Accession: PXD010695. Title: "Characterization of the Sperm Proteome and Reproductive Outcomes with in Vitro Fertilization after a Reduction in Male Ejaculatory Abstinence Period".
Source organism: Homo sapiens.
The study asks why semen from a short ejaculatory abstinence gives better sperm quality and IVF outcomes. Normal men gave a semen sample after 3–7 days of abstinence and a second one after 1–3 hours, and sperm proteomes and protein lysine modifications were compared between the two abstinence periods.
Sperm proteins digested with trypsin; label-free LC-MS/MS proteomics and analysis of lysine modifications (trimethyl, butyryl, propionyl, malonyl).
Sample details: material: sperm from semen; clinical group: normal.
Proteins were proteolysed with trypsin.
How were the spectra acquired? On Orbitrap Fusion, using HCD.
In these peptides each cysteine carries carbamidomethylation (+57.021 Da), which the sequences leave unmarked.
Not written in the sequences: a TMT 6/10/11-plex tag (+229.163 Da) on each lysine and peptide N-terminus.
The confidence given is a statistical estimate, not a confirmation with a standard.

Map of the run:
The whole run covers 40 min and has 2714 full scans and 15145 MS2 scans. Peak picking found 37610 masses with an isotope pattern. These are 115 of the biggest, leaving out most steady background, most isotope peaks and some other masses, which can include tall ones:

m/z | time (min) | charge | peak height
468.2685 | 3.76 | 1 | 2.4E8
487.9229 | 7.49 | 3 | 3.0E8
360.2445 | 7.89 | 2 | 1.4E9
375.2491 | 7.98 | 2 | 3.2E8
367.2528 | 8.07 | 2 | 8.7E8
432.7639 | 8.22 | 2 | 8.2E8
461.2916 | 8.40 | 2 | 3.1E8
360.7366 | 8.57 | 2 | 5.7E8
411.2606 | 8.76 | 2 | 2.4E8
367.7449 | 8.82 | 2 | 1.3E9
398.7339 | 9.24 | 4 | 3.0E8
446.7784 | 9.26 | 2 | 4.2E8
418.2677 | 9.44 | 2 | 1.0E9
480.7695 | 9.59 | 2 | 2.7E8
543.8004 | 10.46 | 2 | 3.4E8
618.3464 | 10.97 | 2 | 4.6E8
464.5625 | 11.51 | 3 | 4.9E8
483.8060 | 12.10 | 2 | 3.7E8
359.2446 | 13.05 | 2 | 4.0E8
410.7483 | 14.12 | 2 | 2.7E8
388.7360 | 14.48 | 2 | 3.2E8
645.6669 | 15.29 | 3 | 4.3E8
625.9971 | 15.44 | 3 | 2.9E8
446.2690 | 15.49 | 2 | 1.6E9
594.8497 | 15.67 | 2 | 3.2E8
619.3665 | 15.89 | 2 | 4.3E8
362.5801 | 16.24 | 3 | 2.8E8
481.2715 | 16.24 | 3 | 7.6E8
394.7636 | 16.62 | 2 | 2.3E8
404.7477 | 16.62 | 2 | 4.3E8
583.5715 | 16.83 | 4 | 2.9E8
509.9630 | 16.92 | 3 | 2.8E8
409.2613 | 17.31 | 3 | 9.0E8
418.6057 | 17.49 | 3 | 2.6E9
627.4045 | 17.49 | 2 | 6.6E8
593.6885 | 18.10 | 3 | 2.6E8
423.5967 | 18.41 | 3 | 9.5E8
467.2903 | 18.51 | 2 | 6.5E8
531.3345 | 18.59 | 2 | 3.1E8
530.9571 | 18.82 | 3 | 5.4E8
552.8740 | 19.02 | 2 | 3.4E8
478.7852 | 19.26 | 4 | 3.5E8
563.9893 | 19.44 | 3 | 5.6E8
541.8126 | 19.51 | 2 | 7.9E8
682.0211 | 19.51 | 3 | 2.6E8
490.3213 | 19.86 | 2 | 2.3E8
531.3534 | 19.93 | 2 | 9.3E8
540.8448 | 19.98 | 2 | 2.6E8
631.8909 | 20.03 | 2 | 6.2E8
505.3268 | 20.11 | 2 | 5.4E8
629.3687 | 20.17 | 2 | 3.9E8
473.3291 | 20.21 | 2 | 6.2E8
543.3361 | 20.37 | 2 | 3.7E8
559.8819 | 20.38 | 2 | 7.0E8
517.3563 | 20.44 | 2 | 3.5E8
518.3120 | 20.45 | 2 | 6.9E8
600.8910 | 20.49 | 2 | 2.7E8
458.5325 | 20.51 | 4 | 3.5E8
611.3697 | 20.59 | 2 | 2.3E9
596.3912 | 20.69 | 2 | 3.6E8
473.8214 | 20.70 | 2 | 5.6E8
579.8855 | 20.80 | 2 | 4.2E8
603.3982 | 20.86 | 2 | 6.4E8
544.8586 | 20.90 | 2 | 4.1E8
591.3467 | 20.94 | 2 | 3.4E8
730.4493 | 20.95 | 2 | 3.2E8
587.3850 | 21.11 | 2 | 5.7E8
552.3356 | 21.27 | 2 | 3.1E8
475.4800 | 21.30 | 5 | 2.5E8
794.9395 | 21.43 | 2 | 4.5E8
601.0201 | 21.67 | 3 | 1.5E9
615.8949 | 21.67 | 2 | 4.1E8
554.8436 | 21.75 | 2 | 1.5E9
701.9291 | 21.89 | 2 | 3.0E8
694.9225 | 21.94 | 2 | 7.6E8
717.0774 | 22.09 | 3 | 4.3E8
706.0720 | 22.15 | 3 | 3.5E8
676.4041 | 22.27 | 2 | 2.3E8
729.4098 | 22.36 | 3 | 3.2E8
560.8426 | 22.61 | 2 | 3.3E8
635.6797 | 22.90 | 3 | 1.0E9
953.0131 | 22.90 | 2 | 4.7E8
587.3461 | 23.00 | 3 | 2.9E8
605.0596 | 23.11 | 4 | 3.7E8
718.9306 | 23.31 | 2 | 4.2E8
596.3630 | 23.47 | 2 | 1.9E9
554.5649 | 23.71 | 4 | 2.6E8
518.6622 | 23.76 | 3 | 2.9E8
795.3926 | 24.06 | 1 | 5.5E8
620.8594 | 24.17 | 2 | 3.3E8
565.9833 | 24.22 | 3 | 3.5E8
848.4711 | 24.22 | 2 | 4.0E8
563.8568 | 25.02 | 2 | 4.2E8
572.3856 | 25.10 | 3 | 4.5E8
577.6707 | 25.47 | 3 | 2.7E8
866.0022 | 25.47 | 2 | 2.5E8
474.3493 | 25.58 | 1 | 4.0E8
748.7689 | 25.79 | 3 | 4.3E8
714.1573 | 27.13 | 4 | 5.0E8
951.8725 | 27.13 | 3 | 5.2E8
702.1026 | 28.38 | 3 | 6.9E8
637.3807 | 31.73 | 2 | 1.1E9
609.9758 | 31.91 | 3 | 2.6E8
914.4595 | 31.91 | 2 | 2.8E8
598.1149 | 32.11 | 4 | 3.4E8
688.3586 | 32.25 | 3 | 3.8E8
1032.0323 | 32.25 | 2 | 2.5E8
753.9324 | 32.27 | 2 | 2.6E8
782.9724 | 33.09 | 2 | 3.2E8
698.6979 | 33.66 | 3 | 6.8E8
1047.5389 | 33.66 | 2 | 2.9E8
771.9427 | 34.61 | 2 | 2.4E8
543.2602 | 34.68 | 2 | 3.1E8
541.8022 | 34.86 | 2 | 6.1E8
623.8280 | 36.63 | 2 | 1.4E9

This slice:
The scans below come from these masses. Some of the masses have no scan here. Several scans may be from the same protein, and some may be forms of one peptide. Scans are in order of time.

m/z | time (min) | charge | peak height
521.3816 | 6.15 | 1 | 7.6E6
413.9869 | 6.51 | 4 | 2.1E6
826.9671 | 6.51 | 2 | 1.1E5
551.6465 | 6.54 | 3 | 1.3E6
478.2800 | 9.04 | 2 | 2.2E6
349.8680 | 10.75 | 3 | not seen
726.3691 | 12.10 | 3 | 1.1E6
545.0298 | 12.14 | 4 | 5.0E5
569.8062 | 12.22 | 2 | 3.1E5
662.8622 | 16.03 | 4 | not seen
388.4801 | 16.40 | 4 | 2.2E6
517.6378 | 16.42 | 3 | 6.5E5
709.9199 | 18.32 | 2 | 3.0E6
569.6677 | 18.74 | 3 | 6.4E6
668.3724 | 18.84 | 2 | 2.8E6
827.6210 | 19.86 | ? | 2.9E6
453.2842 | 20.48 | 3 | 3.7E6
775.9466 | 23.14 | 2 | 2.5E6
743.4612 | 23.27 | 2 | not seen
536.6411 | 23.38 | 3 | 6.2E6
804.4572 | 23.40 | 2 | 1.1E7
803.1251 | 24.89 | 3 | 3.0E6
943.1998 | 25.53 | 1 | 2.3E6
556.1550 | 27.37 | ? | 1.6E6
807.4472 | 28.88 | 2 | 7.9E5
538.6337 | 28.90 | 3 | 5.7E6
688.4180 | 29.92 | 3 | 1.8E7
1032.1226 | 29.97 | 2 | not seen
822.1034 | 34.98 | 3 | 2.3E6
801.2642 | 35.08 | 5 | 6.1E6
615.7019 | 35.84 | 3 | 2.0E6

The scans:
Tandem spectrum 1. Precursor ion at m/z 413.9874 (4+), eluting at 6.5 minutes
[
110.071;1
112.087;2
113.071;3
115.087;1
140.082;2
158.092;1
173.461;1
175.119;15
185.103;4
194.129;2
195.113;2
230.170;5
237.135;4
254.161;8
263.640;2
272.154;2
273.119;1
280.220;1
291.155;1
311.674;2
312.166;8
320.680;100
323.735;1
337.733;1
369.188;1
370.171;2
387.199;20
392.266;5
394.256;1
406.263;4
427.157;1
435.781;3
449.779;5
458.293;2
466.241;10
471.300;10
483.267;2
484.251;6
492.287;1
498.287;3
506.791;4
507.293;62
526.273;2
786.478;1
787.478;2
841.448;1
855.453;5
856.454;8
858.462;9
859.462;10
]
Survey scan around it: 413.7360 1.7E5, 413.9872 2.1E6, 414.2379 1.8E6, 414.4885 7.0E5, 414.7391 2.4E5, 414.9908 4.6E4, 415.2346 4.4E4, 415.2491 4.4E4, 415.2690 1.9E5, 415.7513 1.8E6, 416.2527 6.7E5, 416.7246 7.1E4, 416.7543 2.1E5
Assignments:
175.119: y_1 +R
387.199: y_3 +PD
272.154: y_4(2+) +R
320.680: y_5(2+) +P
337.733: b_2(2+) +KS
406.263: b_3(2+) +H
449.779: b_4(2+) +S
507.293: b_5(2+) +D
158.092: y_1-17
273.119: y_2-17
369.188: y_3-18
370.171: y_3-17
526.273: y_4-17
263.640: y_4-17(2+)
311.674: y_5-18(2+)
312.166: y_5-17(2+)
498.287: b_5-18(2+)
254.161: int PR
427.157: int SHSD
466.241: int DPRP
110.071: imm H
112.087: imm R-17
230.170: tag ion
First choice: KSHSDPRPDR
Confidence: 0.99
Protein: Golgi-associated RAB2 interactor protein 5B (GARIN5B, Q8N5Q1)

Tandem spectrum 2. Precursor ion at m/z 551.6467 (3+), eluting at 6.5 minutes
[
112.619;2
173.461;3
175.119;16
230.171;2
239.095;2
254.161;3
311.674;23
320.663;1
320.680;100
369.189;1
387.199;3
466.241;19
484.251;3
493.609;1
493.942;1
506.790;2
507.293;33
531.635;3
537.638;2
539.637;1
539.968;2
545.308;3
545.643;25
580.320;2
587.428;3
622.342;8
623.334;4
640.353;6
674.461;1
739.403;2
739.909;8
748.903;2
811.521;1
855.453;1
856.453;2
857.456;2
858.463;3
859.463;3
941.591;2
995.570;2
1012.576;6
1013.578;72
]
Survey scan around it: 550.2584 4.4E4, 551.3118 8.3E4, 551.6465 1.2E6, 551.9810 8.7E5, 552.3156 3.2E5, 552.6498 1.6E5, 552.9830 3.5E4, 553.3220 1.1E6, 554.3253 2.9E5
Same neutral mass as scan 1, in a different charge state and at about the same time. Recurring here: scan 1's b_5(2+), y_1, y_3 and y_5(2+).
Assignments:
175.119: y_1 +R
387.199: y_3 +PD
640.353: y_5 +PR
320.680: y_5(2+)
587.428: b_1 +K
674.461: b_2 +S
811.521: b_3 +H
1013.578: b_5 +SD
507.293: b_5(2+)
739.909: b_9(2+)
369.189: y_3-18
622.342: y_5-18
311.674: y_5-18(2+)
995.570: b_5-18
545.643: parent-18(3+)
254.161: int PR
466.241: int DPRP
230.171: tag ion
First choice: KSHSDPRPDR
Confidence: 0.99
Protein: Golgi-associated RAB2 interactor protein 5B (GARIN5B, Q8N5Q1)

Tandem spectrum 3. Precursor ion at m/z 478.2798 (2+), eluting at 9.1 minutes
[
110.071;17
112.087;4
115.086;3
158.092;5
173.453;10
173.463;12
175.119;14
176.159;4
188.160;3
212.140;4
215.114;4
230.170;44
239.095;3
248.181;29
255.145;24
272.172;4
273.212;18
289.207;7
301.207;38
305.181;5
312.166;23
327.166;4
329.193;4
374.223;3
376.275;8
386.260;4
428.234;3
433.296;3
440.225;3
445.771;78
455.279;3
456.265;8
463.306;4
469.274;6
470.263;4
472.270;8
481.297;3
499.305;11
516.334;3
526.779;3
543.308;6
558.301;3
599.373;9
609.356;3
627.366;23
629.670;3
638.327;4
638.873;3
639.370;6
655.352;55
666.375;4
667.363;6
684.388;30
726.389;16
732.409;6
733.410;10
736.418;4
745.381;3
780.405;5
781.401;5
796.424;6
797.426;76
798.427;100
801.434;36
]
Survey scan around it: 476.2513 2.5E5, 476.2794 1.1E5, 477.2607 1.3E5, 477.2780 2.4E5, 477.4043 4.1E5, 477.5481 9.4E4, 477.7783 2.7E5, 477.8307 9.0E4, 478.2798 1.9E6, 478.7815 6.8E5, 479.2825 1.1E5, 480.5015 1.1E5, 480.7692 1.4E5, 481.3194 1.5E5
Assignments:
175.119: y_1 +R
272.172: y_2 +P
329.193: y_3 +G
558.301: y_5 +TQ
655.352: y_6 +P
301.207: b_1 +A
499.305: b_3 +PT
627.366: b_4 +Q
684.388: b_5 +G
158.092: y_1-17
255.145: y_2-17
312.166: y_3-17
440.225: y_4-17
638.327: y_6-17
481.297: b_3-18
609.356: b_4-18
666.375: b_5-18
667.363: b_5-17
273.212: a_1
599.373: a_4
469.274: parent-18(2+)
327.166: int PTQ
112.087: imm R-17
230.170: tag ion
First choice: APTQGPR
Confidence: 0.98
Protein: Delta(14)-sterol reductase TM7SF2 (TM7SF2, O76062)

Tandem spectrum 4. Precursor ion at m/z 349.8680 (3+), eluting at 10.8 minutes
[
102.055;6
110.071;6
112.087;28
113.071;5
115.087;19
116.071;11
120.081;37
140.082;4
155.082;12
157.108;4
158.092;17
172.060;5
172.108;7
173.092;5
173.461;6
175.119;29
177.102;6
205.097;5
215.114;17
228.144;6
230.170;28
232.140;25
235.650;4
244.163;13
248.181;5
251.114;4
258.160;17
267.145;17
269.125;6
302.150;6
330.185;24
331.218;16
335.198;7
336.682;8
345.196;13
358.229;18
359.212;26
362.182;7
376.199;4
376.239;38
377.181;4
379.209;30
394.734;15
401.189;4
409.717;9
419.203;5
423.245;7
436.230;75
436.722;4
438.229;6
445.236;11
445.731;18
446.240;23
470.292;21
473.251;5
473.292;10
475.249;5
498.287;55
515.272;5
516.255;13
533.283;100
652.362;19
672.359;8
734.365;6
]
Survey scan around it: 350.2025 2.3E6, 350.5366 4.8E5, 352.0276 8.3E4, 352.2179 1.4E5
Assignments:
175.119: y_1 +R
232.140: y_2 +G
379.209: y_3 +F
436.230: y_4 +G
533.283: y_5 +P
267.145: y_5(2+)
345.196: y_6(2+) +R
359.212: b_1 +E
258.160: b_2(2+) +R
335.198: b_4(2+) +PG
157.108: y_1-18
158.092: y_1-17
215.114: y_2-17
362.182: y_3-17
419.203: y_4-17
516.255: y_5-17
672.359: y_6-17
336.682: y_6-17(2+)
498.287: b_2-17
652.362: b_4-17
331.218: a_1
155.082: int PG
177.102: int GF-28
205.097: int GF
302.150: int PGF
102.055: imm E
112.087: imm R-17
120.081: imm F
230.170: tag ion
First choice: ERPGFGR
Confidence: 0.99
Protein: ATP-dependent RNA helicase DDX3Y (DDX3Y, O15523)

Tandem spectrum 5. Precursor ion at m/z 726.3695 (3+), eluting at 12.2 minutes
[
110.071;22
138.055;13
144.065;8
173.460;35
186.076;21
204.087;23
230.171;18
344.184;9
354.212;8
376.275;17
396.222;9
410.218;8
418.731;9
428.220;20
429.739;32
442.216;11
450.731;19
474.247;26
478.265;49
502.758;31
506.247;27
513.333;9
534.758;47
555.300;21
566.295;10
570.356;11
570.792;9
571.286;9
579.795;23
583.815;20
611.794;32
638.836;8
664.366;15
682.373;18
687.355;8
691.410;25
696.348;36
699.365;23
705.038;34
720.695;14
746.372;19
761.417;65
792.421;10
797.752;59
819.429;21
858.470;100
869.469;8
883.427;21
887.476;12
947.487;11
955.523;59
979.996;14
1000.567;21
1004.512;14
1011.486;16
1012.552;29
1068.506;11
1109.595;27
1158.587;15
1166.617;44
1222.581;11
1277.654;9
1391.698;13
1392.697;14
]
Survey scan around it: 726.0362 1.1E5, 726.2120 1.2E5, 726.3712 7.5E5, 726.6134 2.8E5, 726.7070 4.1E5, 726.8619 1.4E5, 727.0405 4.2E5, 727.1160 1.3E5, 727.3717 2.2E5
Assignments:
376.275: y_1 +K
664.366: y_3 +CQ
761.417: y_4 +P
858.470: y_5 +P
429.739: y_5(2+)
955.523: y_6 +P
478.265: y_6(2+)
1012.552: y_7 +G
1109.595: y_8 +P
555.300: y_8(2+)
1166.617: y_9 +G
583.815: y_9(2+)
746.372: b_6
883.427: b_7 +H
442.216: b_7(2+)
1011.486: b_8 +Q
506.247: b_8(2+)
1068.506: b_9 +G
534.758: b_9(2+)
1222.581: b_11 +PG
611.794: b_11(2+)
1277.654: y_10-17
682.373: b_6-64
819.429: b_7-64
947.487: b_8-64
1004.512: b_9-64
1158.587: b_11-64
705.038: parent-64(3+)
720.695: parent-17(3+)
110.071: imm H
230.171: tag ion
First choice: AGPM[+15.9949]GSHQGPGPPPCQK
Confidence: 0.99
Protein: Golgi-associated RAB2 interactor protein 5B (GARIN5B, Q8N5Q1)

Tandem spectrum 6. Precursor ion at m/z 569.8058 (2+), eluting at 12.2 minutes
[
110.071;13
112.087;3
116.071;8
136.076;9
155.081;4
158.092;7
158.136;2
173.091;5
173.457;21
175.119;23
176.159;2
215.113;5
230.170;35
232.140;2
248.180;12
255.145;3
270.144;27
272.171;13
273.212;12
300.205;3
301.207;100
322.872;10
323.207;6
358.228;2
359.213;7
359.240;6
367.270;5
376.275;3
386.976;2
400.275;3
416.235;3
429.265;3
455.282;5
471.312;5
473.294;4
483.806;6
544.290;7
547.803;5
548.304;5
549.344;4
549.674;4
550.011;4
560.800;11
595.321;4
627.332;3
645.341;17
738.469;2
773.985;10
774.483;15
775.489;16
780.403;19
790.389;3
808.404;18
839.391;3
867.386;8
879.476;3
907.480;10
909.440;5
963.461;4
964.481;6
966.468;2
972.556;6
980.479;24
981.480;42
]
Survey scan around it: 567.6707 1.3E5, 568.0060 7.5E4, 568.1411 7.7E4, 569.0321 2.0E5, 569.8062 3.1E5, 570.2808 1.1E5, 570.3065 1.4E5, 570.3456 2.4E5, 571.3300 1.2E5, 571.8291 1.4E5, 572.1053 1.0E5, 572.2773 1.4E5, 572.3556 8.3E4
Assignments:
175.119: y_1 +R
232.140: y_2 +G
595.321: y_5 +TYV
780.403: y_7 +GQ
359.213: b_1 +E
416.235: b_2 +G
544.290: b_3 +Q
645.341: b_4 +T
808.404: b_5 +Y
907.480: b_6 +V
158.092: y_1-17
215.113: y_2-17
627.332: b_4-18
790.389: b_5-18
879.476: a_6
560.800: parent-18(2+)
112.087: imm R-17
136.076: imm Y
230.170: tag ion
First choice: EGQTYVGR
Confidence: 0.99
Protein: Kinesin-like protein KIF16B (KIF16B, Q96L93)

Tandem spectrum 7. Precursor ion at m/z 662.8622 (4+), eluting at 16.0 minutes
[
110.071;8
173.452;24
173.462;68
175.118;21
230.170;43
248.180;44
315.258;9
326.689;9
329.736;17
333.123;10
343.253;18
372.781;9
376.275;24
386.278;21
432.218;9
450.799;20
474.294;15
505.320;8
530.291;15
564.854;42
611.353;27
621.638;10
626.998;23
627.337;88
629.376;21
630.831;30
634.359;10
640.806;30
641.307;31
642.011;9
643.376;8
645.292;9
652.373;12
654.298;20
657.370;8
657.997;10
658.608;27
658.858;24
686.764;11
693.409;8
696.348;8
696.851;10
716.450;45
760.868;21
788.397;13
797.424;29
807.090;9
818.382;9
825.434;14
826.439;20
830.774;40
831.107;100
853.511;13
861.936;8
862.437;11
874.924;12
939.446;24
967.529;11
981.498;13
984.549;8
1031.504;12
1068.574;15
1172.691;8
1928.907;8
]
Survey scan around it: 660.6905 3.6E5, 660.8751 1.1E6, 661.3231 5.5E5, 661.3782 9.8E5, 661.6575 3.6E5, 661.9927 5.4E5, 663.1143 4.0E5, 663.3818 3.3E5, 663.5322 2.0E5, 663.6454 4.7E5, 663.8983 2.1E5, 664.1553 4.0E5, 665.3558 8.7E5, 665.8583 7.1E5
Assignments:
175.118: y_1 +R
432.218: y_3 +QE
696.348: y_9(2+)
760.868: y_10(2+) +E
818.382: y_11(2+) +D
874.924: y_12(2+) +I
939.446: y_13(2+) +E
1031.504: y_15(2+) +AI
329.736: b_2(2+) +KA
386.278: b_3(2+) +I
450.799: b_4(2+) +E
564.854: b_6(2+) +ID
629.376: b_7(2+) +E
693.409: b_8(2+) +Q
658.608: parent-17(4+)
230.170: tag ion
658.858: parent-17(4+)+i
696.851: y_9(2+)+i
First choice: KAIEIDEQQGCKEQER
Confidence: 0.99
Protein: FGFR1 oncogene partner 2 (FGFR1OP2, Q9NVK5)

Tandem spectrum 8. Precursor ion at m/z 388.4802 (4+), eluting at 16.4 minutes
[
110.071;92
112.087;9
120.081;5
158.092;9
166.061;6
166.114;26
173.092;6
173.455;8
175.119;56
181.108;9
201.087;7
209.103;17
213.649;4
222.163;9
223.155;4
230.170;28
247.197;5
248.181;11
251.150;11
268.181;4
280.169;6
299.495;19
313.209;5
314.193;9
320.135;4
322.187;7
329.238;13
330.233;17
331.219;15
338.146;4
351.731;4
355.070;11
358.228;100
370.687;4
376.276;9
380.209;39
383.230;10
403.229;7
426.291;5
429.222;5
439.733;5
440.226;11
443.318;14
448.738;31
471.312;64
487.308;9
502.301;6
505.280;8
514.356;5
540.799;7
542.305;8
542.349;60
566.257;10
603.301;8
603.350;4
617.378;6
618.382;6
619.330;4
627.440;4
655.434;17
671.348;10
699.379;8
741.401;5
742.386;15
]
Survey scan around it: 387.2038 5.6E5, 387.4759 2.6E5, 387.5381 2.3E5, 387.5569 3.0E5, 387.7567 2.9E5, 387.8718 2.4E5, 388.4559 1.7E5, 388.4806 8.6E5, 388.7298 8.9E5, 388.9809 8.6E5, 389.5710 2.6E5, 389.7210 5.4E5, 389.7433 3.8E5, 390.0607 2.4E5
Assignments:
175.119: y_1 +R
331.219: y_2 +R
166.114: y_2(2+)
280.169: y_4(2+) +LD
380.209: y_6(2+) +AE
448.738: y_7(2+) +H
299.495: y_7(3+)
505.280: y_8(2+) +L
540.799: y_9(2+) +A
358.228: b_1 +Q
471.312: b_2 +I
542.349: b_3 +A
655.434: b_4 +L
158.092: y_1-17
313.209: y_2-18
314.193: y_2-17
429.222: y_3-17
542.305: y_4-17
671.348: y_5-17
741.401: y_6-18
742.386: y_6-17
439.733: y_7-18(2+)
440.226: y_7-17(2+)
330.233: a_1
443.318: a_2
514.356: a_3
627.440: a_4
173.092: int AE-28
181.108: int HA-28
201.087: int AE
209.103: int HA
223.155: int LH-28
251.150: int LH
320.135: int HAE-18
322.187: int ALH
338.146: int HAE
110.071: imm H
112.087: imm R-17
230.170: tag ion
First choice: QIALHAELDRR
Confidence: 0.99
Protein: DCC-interacting protein 13-alpha (APPL1, Q9UKG1)

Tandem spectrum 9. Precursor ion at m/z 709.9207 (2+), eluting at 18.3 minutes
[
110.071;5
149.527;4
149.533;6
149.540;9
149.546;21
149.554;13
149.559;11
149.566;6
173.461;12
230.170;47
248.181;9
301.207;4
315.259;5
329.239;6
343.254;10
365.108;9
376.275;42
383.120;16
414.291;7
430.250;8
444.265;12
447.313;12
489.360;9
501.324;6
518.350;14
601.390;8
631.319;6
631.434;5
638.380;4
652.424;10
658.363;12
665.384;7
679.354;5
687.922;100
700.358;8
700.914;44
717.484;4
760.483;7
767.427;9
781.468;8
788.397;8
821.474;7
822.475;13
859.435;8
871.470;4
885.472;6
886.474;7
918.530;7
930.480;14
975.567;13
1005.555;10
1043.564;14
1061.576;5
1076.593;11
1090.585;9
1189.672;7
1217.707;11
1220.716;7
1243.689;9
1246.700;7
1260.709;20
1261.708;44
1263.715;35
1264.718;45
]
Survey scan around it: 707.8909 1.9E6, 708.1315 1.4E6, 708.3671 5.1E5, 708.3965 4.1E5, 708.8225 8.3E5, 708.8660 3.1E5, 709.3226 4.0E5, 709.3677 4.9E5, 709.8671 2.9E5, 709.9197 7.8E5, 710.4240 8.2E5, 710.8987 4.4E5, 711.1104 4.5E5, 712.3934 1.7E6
Assignments:
376.275: y_1 +K
489.360: y_2 +L
652.424: y_3 +Y
781.468: y_4 +E
918.530: y_5 +H
1005.555: y_6 +S
1076.593: y_7 +A
343.254: b_1 +L
414.291: b_2 +A
501.324: b_3 +S
638.380: b_4 +H
767.427: b_5 +E
930.480: b_6 +Y
1043.564: b_7 +L
315.259: a_1
700.914: parent-18(2+)
110.071: imm H
230.170: tag ion
First choice: LASHEYLK
Confidence: 0.90
Protein: Lactadherin (MFGE8, Q08431)

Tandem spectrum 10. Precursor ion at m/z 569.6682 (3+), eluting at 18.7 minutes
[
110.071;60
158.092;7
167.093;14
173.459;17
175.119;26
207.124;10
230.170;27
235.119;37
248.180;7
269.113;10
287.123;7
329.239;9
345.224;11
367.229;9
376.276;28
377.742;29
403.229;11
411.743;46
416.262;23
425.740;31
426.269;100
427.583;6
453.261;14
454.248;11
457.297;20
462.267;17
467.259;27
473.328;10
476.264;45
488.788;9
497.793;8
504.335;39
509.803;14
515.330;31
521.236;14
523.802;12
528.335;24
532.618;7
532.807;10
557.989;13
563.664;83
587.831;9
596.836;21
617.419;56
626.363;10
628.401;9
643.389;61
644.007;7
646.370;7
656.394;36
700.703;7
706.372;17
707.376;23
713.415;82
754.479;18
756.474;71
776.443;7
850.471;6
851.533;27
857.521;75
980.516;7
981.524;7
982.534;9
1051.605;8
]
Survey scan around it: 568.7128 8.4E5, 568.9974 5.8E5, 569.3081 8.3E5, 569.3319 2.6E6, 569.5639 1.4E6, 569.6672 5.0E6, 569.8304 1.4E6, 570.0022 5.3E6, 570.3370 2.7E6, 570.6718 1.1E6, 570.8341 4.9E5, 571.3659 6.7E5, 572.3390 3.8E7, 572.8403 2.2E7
Assignments:
175.119: y_1 +R
345.224: y_3 +GL
416.262: y_4 +A
515.330: y_5 +V
643.389: y_6 +Q
756.474: y_7 +L
857.521: y_8 +T
497.793: y_9(2+) +H
1051.605: y_10 +G
329.239: b_1 +V
457.297: b_2 +Q
528.335: b_3 +A
656.394: b_4 +Q
713.415: b_5 +G
850.471: b_6 +H
425.740: b_6(2+)
476.264: b_7(2+) +T
532.807: b_8(2+) +L
596.836: b_9(2+) +Q
646.370: b_10(2+) +V
158.092: y_1-17
626.363: y_6-17
488.788: y_9-18(2+)
467.259: b_7-18(2+)
523.802: b_8-18(2+)
587.831: b_9-18(2+)
628.401: a_4
563.664: parent-18(3+)
110.071: imm H
230.170: tag ion
First choice: VQAQGHTLQVAGLR
Confidence: 0.99
Protein: Aldehyde dehydrogenase family 16 member A1 (ALDH16A1, Q8IZ83)

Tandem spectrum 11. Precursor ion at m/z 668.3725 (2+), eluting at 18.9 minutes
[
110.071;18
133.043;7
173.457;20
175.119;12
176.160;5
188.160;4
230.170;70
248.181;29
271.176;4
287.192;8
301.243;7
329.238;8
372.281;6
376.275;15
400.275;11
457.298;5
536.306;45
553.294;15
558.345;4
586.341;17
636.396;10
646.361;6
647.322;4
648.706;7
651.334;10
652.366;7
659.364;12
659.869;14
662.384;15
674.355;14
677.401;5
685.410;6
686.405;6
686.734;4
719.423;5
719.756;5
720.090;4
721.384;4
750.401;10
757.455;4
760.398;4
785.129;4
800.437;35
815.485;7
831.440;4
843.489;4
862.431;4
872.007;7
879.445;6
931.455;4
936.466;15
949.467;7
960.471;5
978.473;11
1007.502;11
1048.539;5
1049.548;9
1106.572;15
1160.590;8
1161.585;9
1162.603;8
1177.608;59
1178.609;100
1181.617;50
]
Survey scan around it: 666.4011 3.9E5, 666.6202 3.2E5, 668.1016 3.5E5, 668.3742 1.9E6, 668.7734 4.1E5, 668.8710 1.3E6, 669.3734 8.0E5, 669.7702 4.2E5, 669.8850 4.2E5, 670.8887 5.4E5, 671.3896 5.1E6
Assignments:
376.275: y_1 +K
536.306: y_2 +C
651.334: y_3 +D
750.401: y_4 +V
879.445: y_5 +E
936.466: y_6 +G
1049.548: y_7 +L
287.192: b_1 +G
400.275: b_2 +L
457.298: b_3 +G
586.341: b_4 +E
685.410: b_5 +V
800.437: b_6 +D
960.471: b_7 +C
372.281: a_2
558.345: a_4
659.364: parent-18(2+)
133.043: imm C(cam)
230.170: tag ion
659.869: parent-18(2+)+i
First choice: GLGEVDCK
Confidence: 0.99
Protein: Brefeldin A-inhibited guanine nucleotide-exchange protein 3 (ARFGEF3, Q5TH69)

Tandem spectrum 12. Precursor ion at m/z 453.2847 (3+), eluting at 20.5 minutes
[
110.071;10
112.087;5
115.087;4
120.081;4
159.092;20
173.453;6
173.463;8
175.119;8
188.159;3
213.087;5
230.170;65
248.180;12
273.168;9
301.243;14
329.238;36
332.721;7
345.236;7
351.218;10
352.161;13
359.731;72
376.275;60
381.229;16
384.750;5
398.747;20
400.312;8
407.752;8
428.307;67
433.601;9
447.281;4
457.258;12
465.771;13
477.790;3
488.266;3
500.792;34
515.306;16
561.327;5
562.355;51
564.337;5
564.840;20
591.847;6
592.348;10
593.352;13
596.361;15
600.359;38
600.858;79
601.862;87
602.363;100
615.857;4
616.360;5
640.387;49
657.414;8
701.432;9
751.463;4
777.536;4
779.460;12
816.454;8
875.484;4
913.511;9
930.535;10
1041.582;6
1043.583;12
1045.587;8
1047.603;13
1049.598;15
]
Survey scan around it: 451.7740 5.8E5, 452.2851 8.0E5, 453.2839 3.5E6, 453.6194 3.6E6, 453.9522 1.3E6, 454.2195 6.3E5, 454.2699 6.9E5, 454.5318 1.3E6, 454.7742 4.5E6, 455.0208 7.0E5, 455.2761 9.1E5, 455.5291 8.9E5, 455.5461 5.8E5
Assignments:
376.275: y_1 +K
562.355: y_2 +W
359.731: y_3(2+) +R
930.535: y_5 +PD
465.771: y_5(2+)
515.306: y_6(2+) +V
329.238: b_1 +V
428.307: b_2 +V
640.387: b_4 +PD
398.747: b_5(2+) +R
273.168: y_2-17(2+)
701.432: y_3-17
351.218: y_3-17(2+)
816.454: y_4-17
913.511: y_5-17
457.258: y_5-17(2+)
779.460: b_5-17
301.243: a_1
400.312: a_2
447.281: parent-18(3+)
213.087: int PD
112.087: imm R-17
159.092: imm W
230.170: tag ion
First choice: VVPDRWK
Confidence: 0.99
Protein: RIB43A-like with coiled-coils protein 2 (RIBC2, Q9H4K1)

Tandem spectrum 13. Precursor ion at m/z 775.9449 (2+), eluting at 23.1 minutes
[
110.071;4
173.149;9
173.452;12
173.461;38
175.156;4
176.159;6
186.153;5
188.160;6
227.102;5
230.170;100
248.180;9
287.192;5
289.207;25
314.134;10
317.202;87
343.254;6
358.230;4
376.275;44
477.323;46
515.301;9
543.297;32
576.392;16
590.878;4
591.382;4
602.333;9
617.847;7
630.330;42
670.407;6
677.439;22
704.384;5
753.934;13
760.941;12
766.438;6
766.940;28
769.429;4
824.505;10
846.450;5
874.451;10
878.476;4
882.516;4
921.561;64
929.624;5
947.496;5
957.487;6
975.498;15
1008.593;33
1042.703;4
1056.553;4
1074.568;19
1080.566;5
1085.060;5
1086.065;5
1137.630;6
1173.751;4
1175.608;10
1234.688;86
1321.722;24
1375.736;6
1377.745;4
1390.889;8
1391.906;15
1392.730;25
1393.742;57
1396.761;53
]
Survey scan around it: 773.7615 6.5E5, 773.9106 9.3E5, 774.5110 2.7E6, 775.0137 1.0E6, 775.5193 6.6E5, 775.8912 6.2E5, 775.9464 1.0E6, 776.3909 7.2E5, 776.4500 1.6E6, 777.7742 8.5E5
Assignments:
376.275: y_1 +K
477.323: y_2 +T
576.392: y_3 +V
677.439: y_4 +T
824.505: y_5 +F
921.561: y_6 +P
1008.593: y_7 +S
1137.630: y_8 +E
1234.688: y_9 +P
617.847: y_9(2+)
317.202: b_1 +S
543.297: b_3 +PE
630.330: b_4 +S
874.451: b_6 +PF
975.498: b_7 +T
1074.568: b_8 +V
1175.608: b_9 +T
957.487: b_7-18
1056.553: b_8-18
289.207: a_1
515.301: a_3
602.333: a_4
846.450: a_6
766.940: parent-18(2+)
227.102: int PE
314.134: int PES
230.170: tag ion
First choice: SPESPFTVTK
Confidence: 0.99
Protein: Golgi-associated RAB2 interactor protein 5B (GARIN5B, Q8N5Q1)

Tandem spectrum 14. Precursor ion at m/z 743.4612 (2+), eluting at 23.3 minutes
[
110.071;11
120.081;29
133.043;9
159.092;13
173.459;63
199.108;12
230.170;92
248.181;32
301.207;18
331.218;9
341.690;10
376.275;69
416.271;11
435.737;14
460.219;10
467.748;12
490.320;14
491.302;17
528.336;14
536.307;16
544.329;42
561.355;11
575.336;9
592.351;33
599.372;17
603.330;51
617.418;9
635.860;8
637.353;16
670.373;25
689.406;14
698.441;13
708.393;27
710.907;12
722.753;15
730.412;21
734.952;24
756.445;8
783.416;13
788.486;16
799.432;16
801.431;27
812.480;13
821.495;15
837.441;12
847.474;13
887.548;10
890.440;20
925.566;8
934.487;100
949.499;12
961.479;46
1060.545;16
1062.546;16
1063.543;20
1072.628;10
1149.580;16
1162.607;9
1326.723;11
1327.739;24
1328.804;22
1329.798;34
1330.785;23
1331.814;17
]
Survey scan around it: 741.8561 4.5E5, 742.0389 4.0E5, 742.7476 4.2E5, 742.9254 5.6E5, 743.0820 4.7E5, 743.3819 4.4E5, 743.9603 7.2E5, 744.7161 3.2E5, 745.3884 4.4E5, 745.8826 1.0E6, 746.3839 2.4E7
Assignments:
376.275: y_1 +K
490.320: y_2 +N
561.355: y_3 +A
788.486: y_5 +NL
887.548: y_6 +V
1072.628: y_8 +NA
301.207: b_1 +A
528.336: b_3 +LN
599.372: b_4 +A
698.441: b_5 +V
812.480: b_6 +N
925.566: b_7 +L
544.329: y_3-17
734.952: parent-17(2+)
230.170: tag ion
First choice: ALNAVNLANK
Confidence: 0.99
Protein: Testis-expressed protein 11 (TEX11, Q8IYF3)

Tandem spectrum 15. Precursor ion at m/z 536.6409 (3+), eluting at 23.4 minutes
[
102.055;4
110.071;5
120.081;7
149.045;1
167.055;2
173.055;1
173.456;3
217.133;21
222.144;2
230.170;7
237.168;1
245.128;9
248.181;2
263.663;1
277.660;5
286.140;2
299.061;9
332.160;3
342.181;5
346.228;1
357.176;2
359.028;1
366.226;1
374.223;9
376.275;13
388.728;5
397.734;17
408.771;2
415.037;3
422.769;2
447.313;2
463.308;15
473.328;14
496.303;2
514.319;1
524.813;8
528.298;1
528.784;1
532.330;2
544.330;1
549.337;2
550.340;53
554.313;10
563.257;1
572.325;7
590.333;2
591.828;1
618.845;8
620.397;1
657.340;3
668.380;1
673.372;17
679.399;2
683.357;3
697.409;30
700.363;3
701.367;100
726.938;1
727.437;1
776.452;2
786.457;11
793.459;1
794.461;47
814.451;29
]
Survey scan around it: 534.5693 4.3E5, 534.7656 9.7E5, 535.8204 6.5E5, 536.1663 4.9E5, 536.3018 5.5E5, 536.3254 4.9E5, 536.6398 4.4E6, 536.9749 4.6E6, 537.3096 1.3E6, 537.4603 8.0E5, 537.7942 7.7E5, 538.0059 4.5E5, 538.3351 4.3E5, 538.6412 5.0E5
Assignments:
376.275: y_1 +K
463.308: y_2 +S
550.340: y_3 +S
697.409: y_4 +F
794.461: y_5 +P
397.734: y_5(2+)
374.223: b_2 +GS
572.325: b_4 +PT
701.367: b_5 +E
814.451: b_6 +I
532.330: y_3-18
679.399: y_4-18
776.452: y_5-18
388.728: y_5-18(2+)
554.313: b_4-18
683.357: b_5-18
346.228: a_2
544.330: a_4
673.372: a_5
786.457: a_6
217.133: int PF-28
245.128: int PF
286.140: int SPT
332.160: int PFS
102.055: imm E
120.081: imm F
230.170: tag ion
First choice: GSPTEIPFSSK
Confidence: 0.99
Protein: Sperm acrosome-associated protein 7 (SPACA7, Q96KW9)

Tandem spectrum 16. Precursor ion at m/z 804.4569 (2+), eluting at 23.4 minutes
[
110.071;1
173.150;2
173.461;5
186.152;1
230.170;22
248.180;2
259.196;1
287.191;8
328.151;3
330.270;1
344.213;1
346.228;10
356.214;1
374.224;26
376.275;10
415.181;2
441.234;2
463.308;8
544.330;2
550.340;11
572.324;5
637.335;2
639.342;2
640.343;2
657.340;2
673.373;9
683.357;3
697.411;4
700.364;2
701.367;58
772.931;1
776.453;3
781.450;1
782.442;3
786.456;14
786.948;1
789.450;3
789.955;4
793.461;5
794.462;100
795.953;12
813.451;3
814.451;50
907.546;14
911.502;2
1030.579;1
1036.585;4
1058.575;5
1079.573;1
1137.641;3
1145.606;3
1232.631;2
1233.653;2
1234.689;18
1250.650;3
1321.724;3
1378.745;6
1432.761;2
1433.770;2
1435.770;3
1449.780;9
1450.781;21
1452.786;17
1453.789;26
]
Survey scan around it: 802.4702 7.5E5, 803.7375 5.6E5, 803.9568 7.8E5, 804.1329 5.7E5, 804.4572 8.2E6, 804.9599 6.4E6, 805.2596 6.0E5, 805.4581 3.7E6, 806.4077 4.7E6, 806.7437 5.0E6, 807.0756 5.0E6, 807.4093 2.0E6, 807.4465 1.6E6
Same neutral mass as scan 15, in a different charge state and at about the same time. Shared peaks include scan 15's b_4, b_5, b_6, y_1, y_2, y_3, y_4 and y_5.
Assignments:
376.275: y_1 +K
463.308: y_2 +S
550.340: y_3 +S
697.411: y_4 +F
794.462: y_5 +P
907.546: y_6 +I
1036.585: y_7 +E
1137.641: y_8 +T
1234.689: y_9 +P
1321.724: y_10 +S
287.191: b_1 +G
374.224: b_2 +S
572.324: b_4 +PT
701.367: b_5 +E
814.451: b_6 +I
911.502: b_7 +P
1058.575: b_8 +F
1145.606: b_9 +S
1232.631: b_10 +S
776.453: y_5-18
356.214: b_2-18
683.357: b_5-18
259.196: a_1
346.228: a_2
544.330: a_4
673.373: a_5
786.456: a_6
1030.579: a_8
328.151: int PTE
415.181: int SPTE
441.234: int PTEI
230.170: tag ion
First choice: GSPTEIPFSSK
Confidence: 0.99
Protein: Sperm acrosome-associated protein 7 (SPACA7, Q96KW9)

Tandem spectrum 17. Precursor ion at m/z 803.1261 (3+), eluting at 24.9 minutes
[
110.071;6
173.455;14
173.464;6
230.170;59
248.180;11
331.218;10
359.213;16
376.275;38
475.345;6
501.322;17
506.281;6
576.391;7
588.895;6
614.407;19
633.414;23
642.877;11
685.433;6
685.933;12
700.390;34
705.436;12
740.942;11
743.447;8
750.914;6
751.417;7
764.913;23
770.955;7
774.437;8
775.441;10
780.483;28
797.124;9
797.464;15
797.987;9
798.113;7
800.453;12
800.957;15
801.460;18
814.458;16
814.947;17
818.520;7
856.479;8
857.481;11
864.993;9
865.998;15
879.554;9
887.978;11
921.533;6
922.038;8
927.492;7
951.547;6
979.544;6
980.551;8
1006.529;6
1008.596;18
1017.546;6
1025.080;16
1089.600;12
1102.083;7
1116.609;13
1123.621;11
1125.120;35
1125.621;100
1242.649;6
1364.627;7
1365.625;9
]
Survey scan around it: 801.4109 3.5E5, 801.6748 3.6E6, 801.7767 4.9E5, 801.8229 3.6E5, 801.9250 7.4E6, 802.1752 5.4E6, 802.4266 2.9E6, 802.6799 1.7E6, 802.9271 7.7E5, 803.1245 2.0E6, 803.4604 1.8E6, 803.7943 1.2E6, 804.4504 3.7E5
Assignments:
376.275: y_1 +K
475.345: y_2 +V
576.391: y_3 +T
633.414: y_4 +G
780.483: y_5 +F
879.554: y_6 +V
1008.596: y_7 +E
1123.621: y_8 +D
740.942: y_9(2+) +K
951.547: y_14(2+)
1025.080: y_15(2+) +F
359.213: b_1 +E
506.281: b_2 +F
927.492: b_7
642.877: b_8(2+) +K
700.390: b_9(2+) +D
764.913: b_10(2+) +E
887.978: b_12(2+) +VF
331.218: a_1
797.124: parent-18(3+)
110.071: imm H
230.170: tag ion
797.464: parent-18(3+)+i
First choice: EFGGGHIKDEVFGTVK
Confidence: 0.99
Protein: Twinfilin-1 (TWF1, Q12792)
Likely interfering peptide: TLGLCTEDEDLQDDGHKITLDK (4+, m/z 801.68): b_3 501.322, b_4 614.407, y_4 705.436, b_5 774.437, y_5 818.520

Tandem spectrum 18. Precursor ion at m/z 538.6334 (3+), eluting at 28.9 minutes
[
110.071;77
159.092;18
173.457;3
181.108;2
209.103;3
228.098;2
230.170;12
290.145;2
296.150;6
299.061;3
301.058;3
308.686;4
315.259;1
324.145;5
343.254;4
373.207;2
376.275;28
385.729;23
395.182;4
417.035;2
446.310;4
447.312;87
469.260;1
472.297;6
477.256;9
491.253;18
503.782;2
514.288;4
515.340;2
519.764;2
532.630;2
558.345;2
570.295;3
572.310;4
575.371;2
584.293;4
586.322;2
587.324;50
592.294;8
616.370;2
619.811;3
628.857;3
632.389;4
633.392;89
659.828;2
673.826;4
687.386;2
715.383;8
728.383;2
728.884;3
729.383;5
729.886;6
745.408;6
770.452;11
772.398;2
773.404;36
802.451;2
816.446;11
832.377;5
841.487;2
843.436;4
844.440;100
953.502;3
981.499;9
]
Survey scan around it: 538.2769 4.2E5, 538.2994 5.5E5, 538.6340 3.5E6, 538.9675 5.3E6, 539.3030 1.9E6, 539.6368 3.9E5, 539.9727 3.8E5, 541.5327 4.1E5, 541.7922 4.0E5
Assignments:
376.275: y_1 +K
447.312: y_2 +A
633.392: y_3 +W
770.452: y_4 +H
385.729: y_4(2+)
841.487: y_5 +A
514.288: y_6(2+) +W
343.254: b_1 +L
472.297: b_2 +E
587.324: b_3 +D
773.404: b_4 +W
844.440: b_5 +A
981.499: b_6 +H
491.253: b_6(2+)
584.293: b_7(2+) +W
619.811: b_8(2+) +A
616.370: y_3-17
308.686: y_3-17(2+)
315.259: a_1
745.408: a_4
816.446: a_5
953.502: a_6
532.630: parent-18(3+)
181.108: int AH-28
209.103: int AH
296.150: int HW-28
324.145: int HW
395.182: int WAH
110.071: imm H
159.092: imm W
230.170: tag ion
First choice: LEDWAHWAK
Confidence: 0.99
Protein: Golgi-associated RAB2 interactor protein 5B (GARIN5B, Q8N5Q1)

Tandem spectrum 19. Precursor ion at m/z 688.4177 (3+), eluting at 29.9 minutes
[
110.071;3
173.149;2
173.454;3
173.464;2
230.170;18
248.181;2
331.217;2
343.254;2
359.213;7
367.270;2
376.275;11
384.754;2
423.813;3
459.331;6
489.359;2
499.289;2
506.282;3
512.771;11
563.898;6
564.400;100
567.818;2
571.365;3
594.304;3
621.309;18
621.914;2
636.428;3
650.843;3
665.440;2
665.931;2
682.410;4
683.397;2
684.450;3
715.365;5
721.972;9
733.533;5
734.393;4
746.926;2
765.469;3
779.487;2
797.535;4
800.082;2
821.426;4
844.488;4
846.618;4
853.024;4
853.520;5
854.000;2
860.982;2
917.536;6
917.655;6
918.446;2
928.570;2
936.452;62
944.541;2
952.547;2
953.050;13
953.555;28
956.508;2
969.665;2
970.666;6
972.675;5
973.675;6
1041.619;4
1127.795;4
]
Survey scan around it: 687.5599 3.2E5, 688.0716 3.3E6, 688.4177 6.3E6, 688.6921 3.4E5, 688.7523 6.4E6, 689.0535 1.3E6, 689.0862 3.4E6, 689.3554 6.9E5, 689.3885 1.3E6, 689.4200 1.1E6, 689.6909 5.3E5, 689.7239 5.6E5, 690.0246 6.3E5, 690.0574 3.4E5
Assignments:
376.275: y_1 +K
733.533: y_2 +K
367.270: y_2(2+)
846.618: y_3 +L
423.813: y_3(2+)
917.655: y_4 +A
459.331: y_4(2+)
1127.795: y_6 +PL
564.400: y_6(2+)
621.914: y_7(2+) +D
721.972: y_9(2+) +LS
779.487: y_10(2+) +D
853.024: y_11(2+) +F
359.213: b_1 +E
506.282: b_2 +F
621.309: b_3 +D
734.393: b_4 +L
821.426: b_5 +S
936.452: b_6 +D
844.488: b_11(2+)
918.446: b_6-18
331.217: a_1
682.410: parent-18(3+)
230.170: tag ion
853.520: y_11(2+)+i
First choice: EFDLSDPLALKK
Confidence: 0.99
Protein: RIB43A-like with coiled-coils protein 2 (RIBC2, Q9H4K1)

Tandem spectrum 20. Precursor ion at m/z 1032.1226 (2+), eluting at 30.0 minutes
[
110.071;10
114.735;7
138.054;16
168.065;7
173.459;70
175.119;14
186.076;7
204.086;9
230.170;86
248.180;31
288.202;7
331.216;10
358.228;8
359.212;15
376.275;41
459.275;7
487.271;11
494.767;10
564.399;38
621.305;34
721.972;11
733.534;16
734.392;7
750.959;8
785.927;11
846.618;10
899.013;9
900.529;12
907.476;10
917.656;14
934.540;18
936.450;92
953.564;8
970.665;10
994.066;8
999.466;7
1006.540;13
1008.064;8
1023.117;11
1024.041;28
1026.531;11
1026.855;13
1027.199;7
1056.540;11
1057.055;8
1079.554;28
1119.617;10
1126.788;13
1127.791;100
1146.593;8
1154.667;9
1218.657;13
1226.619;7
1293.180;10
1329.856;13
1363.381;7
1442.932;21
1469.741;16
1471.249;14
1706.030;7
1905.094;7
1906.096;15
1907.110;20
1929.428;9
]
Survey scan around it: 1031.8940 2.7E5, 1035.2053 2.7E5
The same neutral mass as scan 19, at another charge and at about the same time. Recurring here: that scan's b_6, y_1, y_2, y_3, y_4, y_6, y_6(2+) and y_9(2+).
Assignments:
376.275: y_1 +K
733.534: y_2 +K
846.618: y_3 +L
917.656: y_4 +A
1127.791: y_6 +PL
564.399: y_6(2+)
1329.856: y_8 +SD
1442.932: y_9 +L
721.972: y_9(2+)
359.212: b_1 +E
621.305: b_3 +FD
734.392: b_4 +L
936.450: b_6 +SD
1146.593: b_8 +PL
331.216: a_1
1023.117: parent-18(2+)
230.170: tag ion
First choice: EFDLSDPLALKK
Confidence: 0.99
Protein: RIB43A-like with coiled-coils protein 2 (RIBC2, Q9H4K1)

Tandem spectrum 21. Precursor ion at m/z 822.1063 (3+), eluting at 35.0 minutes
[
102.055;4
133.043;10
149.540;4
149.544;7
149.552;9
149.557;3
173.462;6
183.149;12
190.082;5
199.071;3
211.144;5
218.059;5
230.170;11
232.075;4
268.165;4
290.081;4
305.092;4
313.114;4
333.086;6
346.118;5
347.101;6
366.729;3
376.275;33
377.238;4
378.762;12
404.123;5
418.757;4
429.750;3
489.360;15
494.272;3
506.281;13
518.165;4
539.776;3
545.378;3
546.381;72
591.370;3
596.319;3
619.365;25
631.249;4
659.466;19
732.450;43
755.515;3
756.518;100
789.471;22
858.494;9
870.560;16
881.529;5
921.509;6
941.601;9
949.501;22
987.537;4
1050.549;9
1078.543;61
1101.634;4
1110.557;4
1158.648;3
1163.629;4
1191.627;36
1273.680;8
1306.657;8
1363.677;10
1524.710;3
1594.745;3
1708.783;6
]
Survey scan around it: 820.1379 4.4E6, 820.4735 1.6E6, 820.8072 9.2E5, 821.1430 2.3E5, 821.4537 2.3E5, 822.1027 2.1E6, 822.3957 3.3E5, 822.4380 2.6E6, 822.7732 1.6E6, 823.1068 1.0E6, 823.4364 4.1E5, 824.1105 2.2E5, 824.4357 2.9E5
Assignments:
376.275: y_1 +K
489.360: y_2 +L
546.381: y_3 +G
659.466: y_4 +L
756.518: y_5 +P
378.762: y_5(2+)
870.560: y_6 +N
941.601: y_7 +A
1101.634: y_8 +C
1158.648: y_9 +G
1273.680: y_10 +N[+0.9840]
377.238: b_1 +F
506.281: b_2 +E
619.365: b_3 +L
732.450: b_4 +L
789.471: b_5 +G
949.501: b_6 +C
1078.543: b_7 +E
1191.627: b_8 +L
1306.657: b_9 +N[+0.9840]
1363.677: b_10 +G
1594.745: b_12 +CA
1708.783: b_13 +N
591.370: a_3
921.509: a_6
1050.549: a_7
1163.629: a_8
183.149: int PL-28
211.144: int PL
218.059: int GC
232.075: int CA
268.165: int PLG
290.081: int CE
333.086: int N[+0.9840]GC
346.118: int CAN
347.101: int GCE
404.123: int N[+0.9840]GCA
102.055: imm E
133.043: imm C(cam)
230.170: tag ion
First choice: FELLGCELN[+0.9840]GCANPLGLK
Confidence: 0.99
Protein: Lactadherin (MFGE8, Q08431)

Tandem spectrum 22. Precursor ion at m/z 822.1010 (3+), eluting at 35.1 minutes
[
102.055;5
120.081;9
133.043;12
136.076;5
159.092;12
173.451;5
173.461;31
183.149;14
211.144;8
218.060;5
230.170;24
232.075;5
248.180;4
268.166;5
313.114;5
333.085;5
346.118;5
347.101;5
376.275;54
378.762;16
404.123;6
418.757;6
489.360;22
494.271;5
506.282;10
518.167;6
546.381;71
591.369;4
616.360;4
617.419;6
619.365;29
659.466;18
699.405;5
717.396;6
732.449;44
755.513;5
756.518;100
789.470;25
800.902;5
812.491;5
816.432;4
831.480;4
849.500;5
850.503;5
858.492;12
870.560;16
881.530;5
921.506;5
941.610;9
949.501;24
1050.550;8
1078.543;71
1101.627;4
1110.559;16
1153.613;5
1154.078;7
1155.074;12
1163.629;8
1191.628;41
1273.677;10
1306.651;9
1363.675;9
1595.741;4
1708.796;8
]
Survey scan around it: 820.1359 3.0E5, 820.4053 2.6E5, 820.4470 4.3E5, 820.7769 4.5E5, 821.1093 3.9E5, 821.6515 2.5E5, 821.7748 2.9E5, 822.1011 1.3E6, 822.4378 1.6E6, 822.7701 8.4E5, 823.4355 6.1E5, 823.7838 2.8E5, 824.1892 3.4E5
Same precursor as scan 21 and at about the same time. Shared peaks include that scan's y_2, y_3, y_4, y_5, y_5(2+), y_6, y_8 and y_10.
Assignments:
376.275: y_1 +K
489.360: y_2 +L
546.381: y_3 +G
659.466: y_4 +L
756.518: y_5 +P
378.762: y_5(2+)
870.560: y_6 +N
1101.627: y_8 +CA
1273.677: y_10 +N[+0.9840]G
506.282: b_2 +FE
619.365: b_3 +L
732.449: b_4 +L
789.470: b_5 +G
949.501: b_6 +C
1078.543: b_7 +E
1191.628: b_8 +L
1306.651: b_9 +N[+0.9840]
1363.675: b_10 +G
1708.796: b_13 +CAN
591.369: a_3
921.506: a_6
1050.550: a_7
1163.629: a_8
816.432: parent-17(3+)
183.149: int PL-28
211.144: int PL
218.060: int GC
232.075: int CA
268.166: int PLG
333.085: int N[+0.9840]GC
346.118: int CAN
347.101: int GCE
404.123: int N[+0.9840]GCA
102.055: imm E
120.081: imm F
133.043: imm C(cam)
230.170: tag ion
First choice: FELLGCELN[+0.9840]GCANPLGLK
Confidence: 0.98
Protein: Lactadherin (MFGE8, Q08431)

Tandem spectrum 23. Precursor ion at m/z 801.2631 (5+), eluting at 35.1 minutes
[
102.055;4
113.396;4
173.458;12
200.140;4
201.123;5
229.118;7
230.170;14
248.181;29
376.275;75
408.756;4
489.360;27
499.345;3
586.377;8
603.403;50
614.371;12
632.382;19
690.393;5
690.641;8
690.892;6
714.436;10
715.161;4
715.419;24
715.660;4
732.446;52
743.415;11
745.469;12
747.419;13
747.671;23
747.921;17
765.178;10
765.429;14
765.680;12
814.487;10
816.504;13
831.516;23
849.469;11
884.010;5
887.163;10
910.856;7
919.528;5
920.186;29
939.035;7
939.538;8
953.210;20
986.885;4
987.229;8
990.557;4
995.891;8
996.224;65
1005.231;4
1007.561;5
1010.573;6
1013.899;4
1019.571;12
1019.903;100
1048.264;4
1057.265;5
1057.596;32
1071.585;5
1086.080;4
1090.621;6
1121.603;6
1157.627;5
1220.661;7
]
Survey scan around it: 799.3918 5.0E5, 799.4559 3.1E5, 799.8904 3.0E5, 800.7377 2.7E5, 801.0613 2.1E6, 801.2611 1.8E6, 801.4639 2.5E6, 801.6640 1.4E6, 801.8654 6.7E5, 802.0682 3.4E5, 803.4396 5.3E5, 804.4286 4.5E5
Assignments:
376.275: y_1 +K
632.382: b_4
745.469: b_5 +I
816.504: b_6 +A
1220.661: b_10
586.377: y_6-17(2+)
614.371: b_4-18
102.055: imm E
230.170: tag ion
First choice: TLSTIATSTDAASVVHSTDLVVEAIVENLKVK selected as M+3
Confidence: 0.40
Lower-ranked matches: TLSTIATSTDAASVVHSTDLVVEAIVEN[+0.9840]LKVK selected as M+2 (confidence 0.20); something unlisted (confidence 0.40)
Protein: Hydroxyacyl-coenzyme A dehydrogenase, mitochondrial (HADH, Q16836), if the peptide is right

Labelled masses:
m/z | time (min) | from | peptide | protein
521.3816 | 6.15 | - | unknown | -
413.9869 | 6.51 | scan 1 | KSHSDPRPDR | GARIN5B
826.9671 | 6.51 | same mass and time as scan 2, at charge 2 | KSHSDPRPDR | GARIN5B
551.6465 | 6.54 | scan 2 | KSHSDPRPDR | GARIN5B
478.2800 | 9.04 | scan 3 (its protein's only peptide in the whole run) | APTQGPR | TM7SF2 (rests on one peptide)
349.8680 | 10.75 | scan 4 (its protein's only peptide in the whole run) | ERPGFGR | DDX3Y (rests on one peptide)
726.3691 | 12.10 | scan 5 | AGPM[+15.9949]GSHQGPGPPPCQK | GARIN5B
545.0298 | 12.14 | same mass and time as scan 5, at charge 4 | AGPM[+15.9949]GSHQGPGPPPCQK | GARIN5B
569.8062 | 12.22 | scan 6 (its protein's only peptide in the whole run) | EGQTYVGR | KIF16B (rests on one peptide)
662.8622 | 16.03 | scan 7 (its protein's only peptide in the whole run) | KAIEIDEQQGCKEQER | FGFR1OP2 (rests on one peptide)
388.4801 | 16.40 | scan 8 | QIALHAELDRR | APPL1
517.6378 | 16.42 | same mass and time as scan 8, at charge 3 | QIALHAELDRR | APPL1
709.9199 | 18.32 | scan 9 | LASHEYLK | MFGE8
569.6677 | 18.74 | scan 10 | VQAQGHTLQVAGLR | ALDH16A1
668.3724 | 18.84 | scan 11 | GLGEVDCK | ARFGEF3
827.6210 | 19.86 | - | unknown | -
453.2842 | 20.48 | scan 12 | VVPDRWK | RIBC2
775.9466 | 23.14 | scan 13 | SPESPFTVTK | GARIN5B
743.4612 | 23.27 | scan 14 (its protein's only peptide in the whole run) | ALNAVNLANK | TEX11 (rests on one peptide)
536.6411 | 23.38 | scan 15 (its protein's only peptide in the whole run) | GSPTEIPFSSK | SPACA7 (rests on one peptide)
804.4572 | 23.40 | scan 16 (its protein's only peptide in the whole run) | GSPTEIPFSSK | SPACA7 (rests on one peptide)
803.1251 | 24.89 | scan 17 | EFGGGHIKDEVFGTVK | TWF1
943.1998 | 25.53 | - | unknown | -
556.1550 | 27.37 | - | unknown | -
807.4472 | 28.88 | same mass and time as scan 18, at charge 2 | LEDWAHWAK | GARIN5B
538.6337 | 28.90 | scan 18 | LEDWAHWAK | GARIN5B
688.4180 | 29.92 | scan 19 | EFDLSDPLALKK | RIBC2
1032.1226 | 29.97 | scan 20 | EFDLSDPLALKK | RIBC2
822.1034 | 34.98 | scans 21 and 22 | FELLGCELN[+0.9840]GCANPLGLK | MFGE8
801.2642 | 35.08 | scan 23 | TLSTIATSTDAASVVHSTDLVVEAIVENLKVK selected as M+3 (only a guess) | HADH, if the peptide is right
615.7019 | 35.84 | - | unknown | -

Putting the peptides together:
- Scans 1, 2, 5, 13 and 18: 4 peptides of Golgi-associated RAB2 interactor protein 5B (GARIN5B, Q8N5Q1). These scans cover residues 253-262, 385-401, 608-617 and 642-650 of its 922 residues.
- Scans 9, 21 and 22: 2 peptides of Lactadherin (MFGE8, Q08431). These scans cover residues 149-156 and 220-237 of its 387 residues.
- Scans 12, 19 and 20: 2 peptides of RIB43A-like with coiled-coils protein 2 (RIBC2, Q9H4K1). These scans cover residues 114-125 and 273-279 of its 382 residues.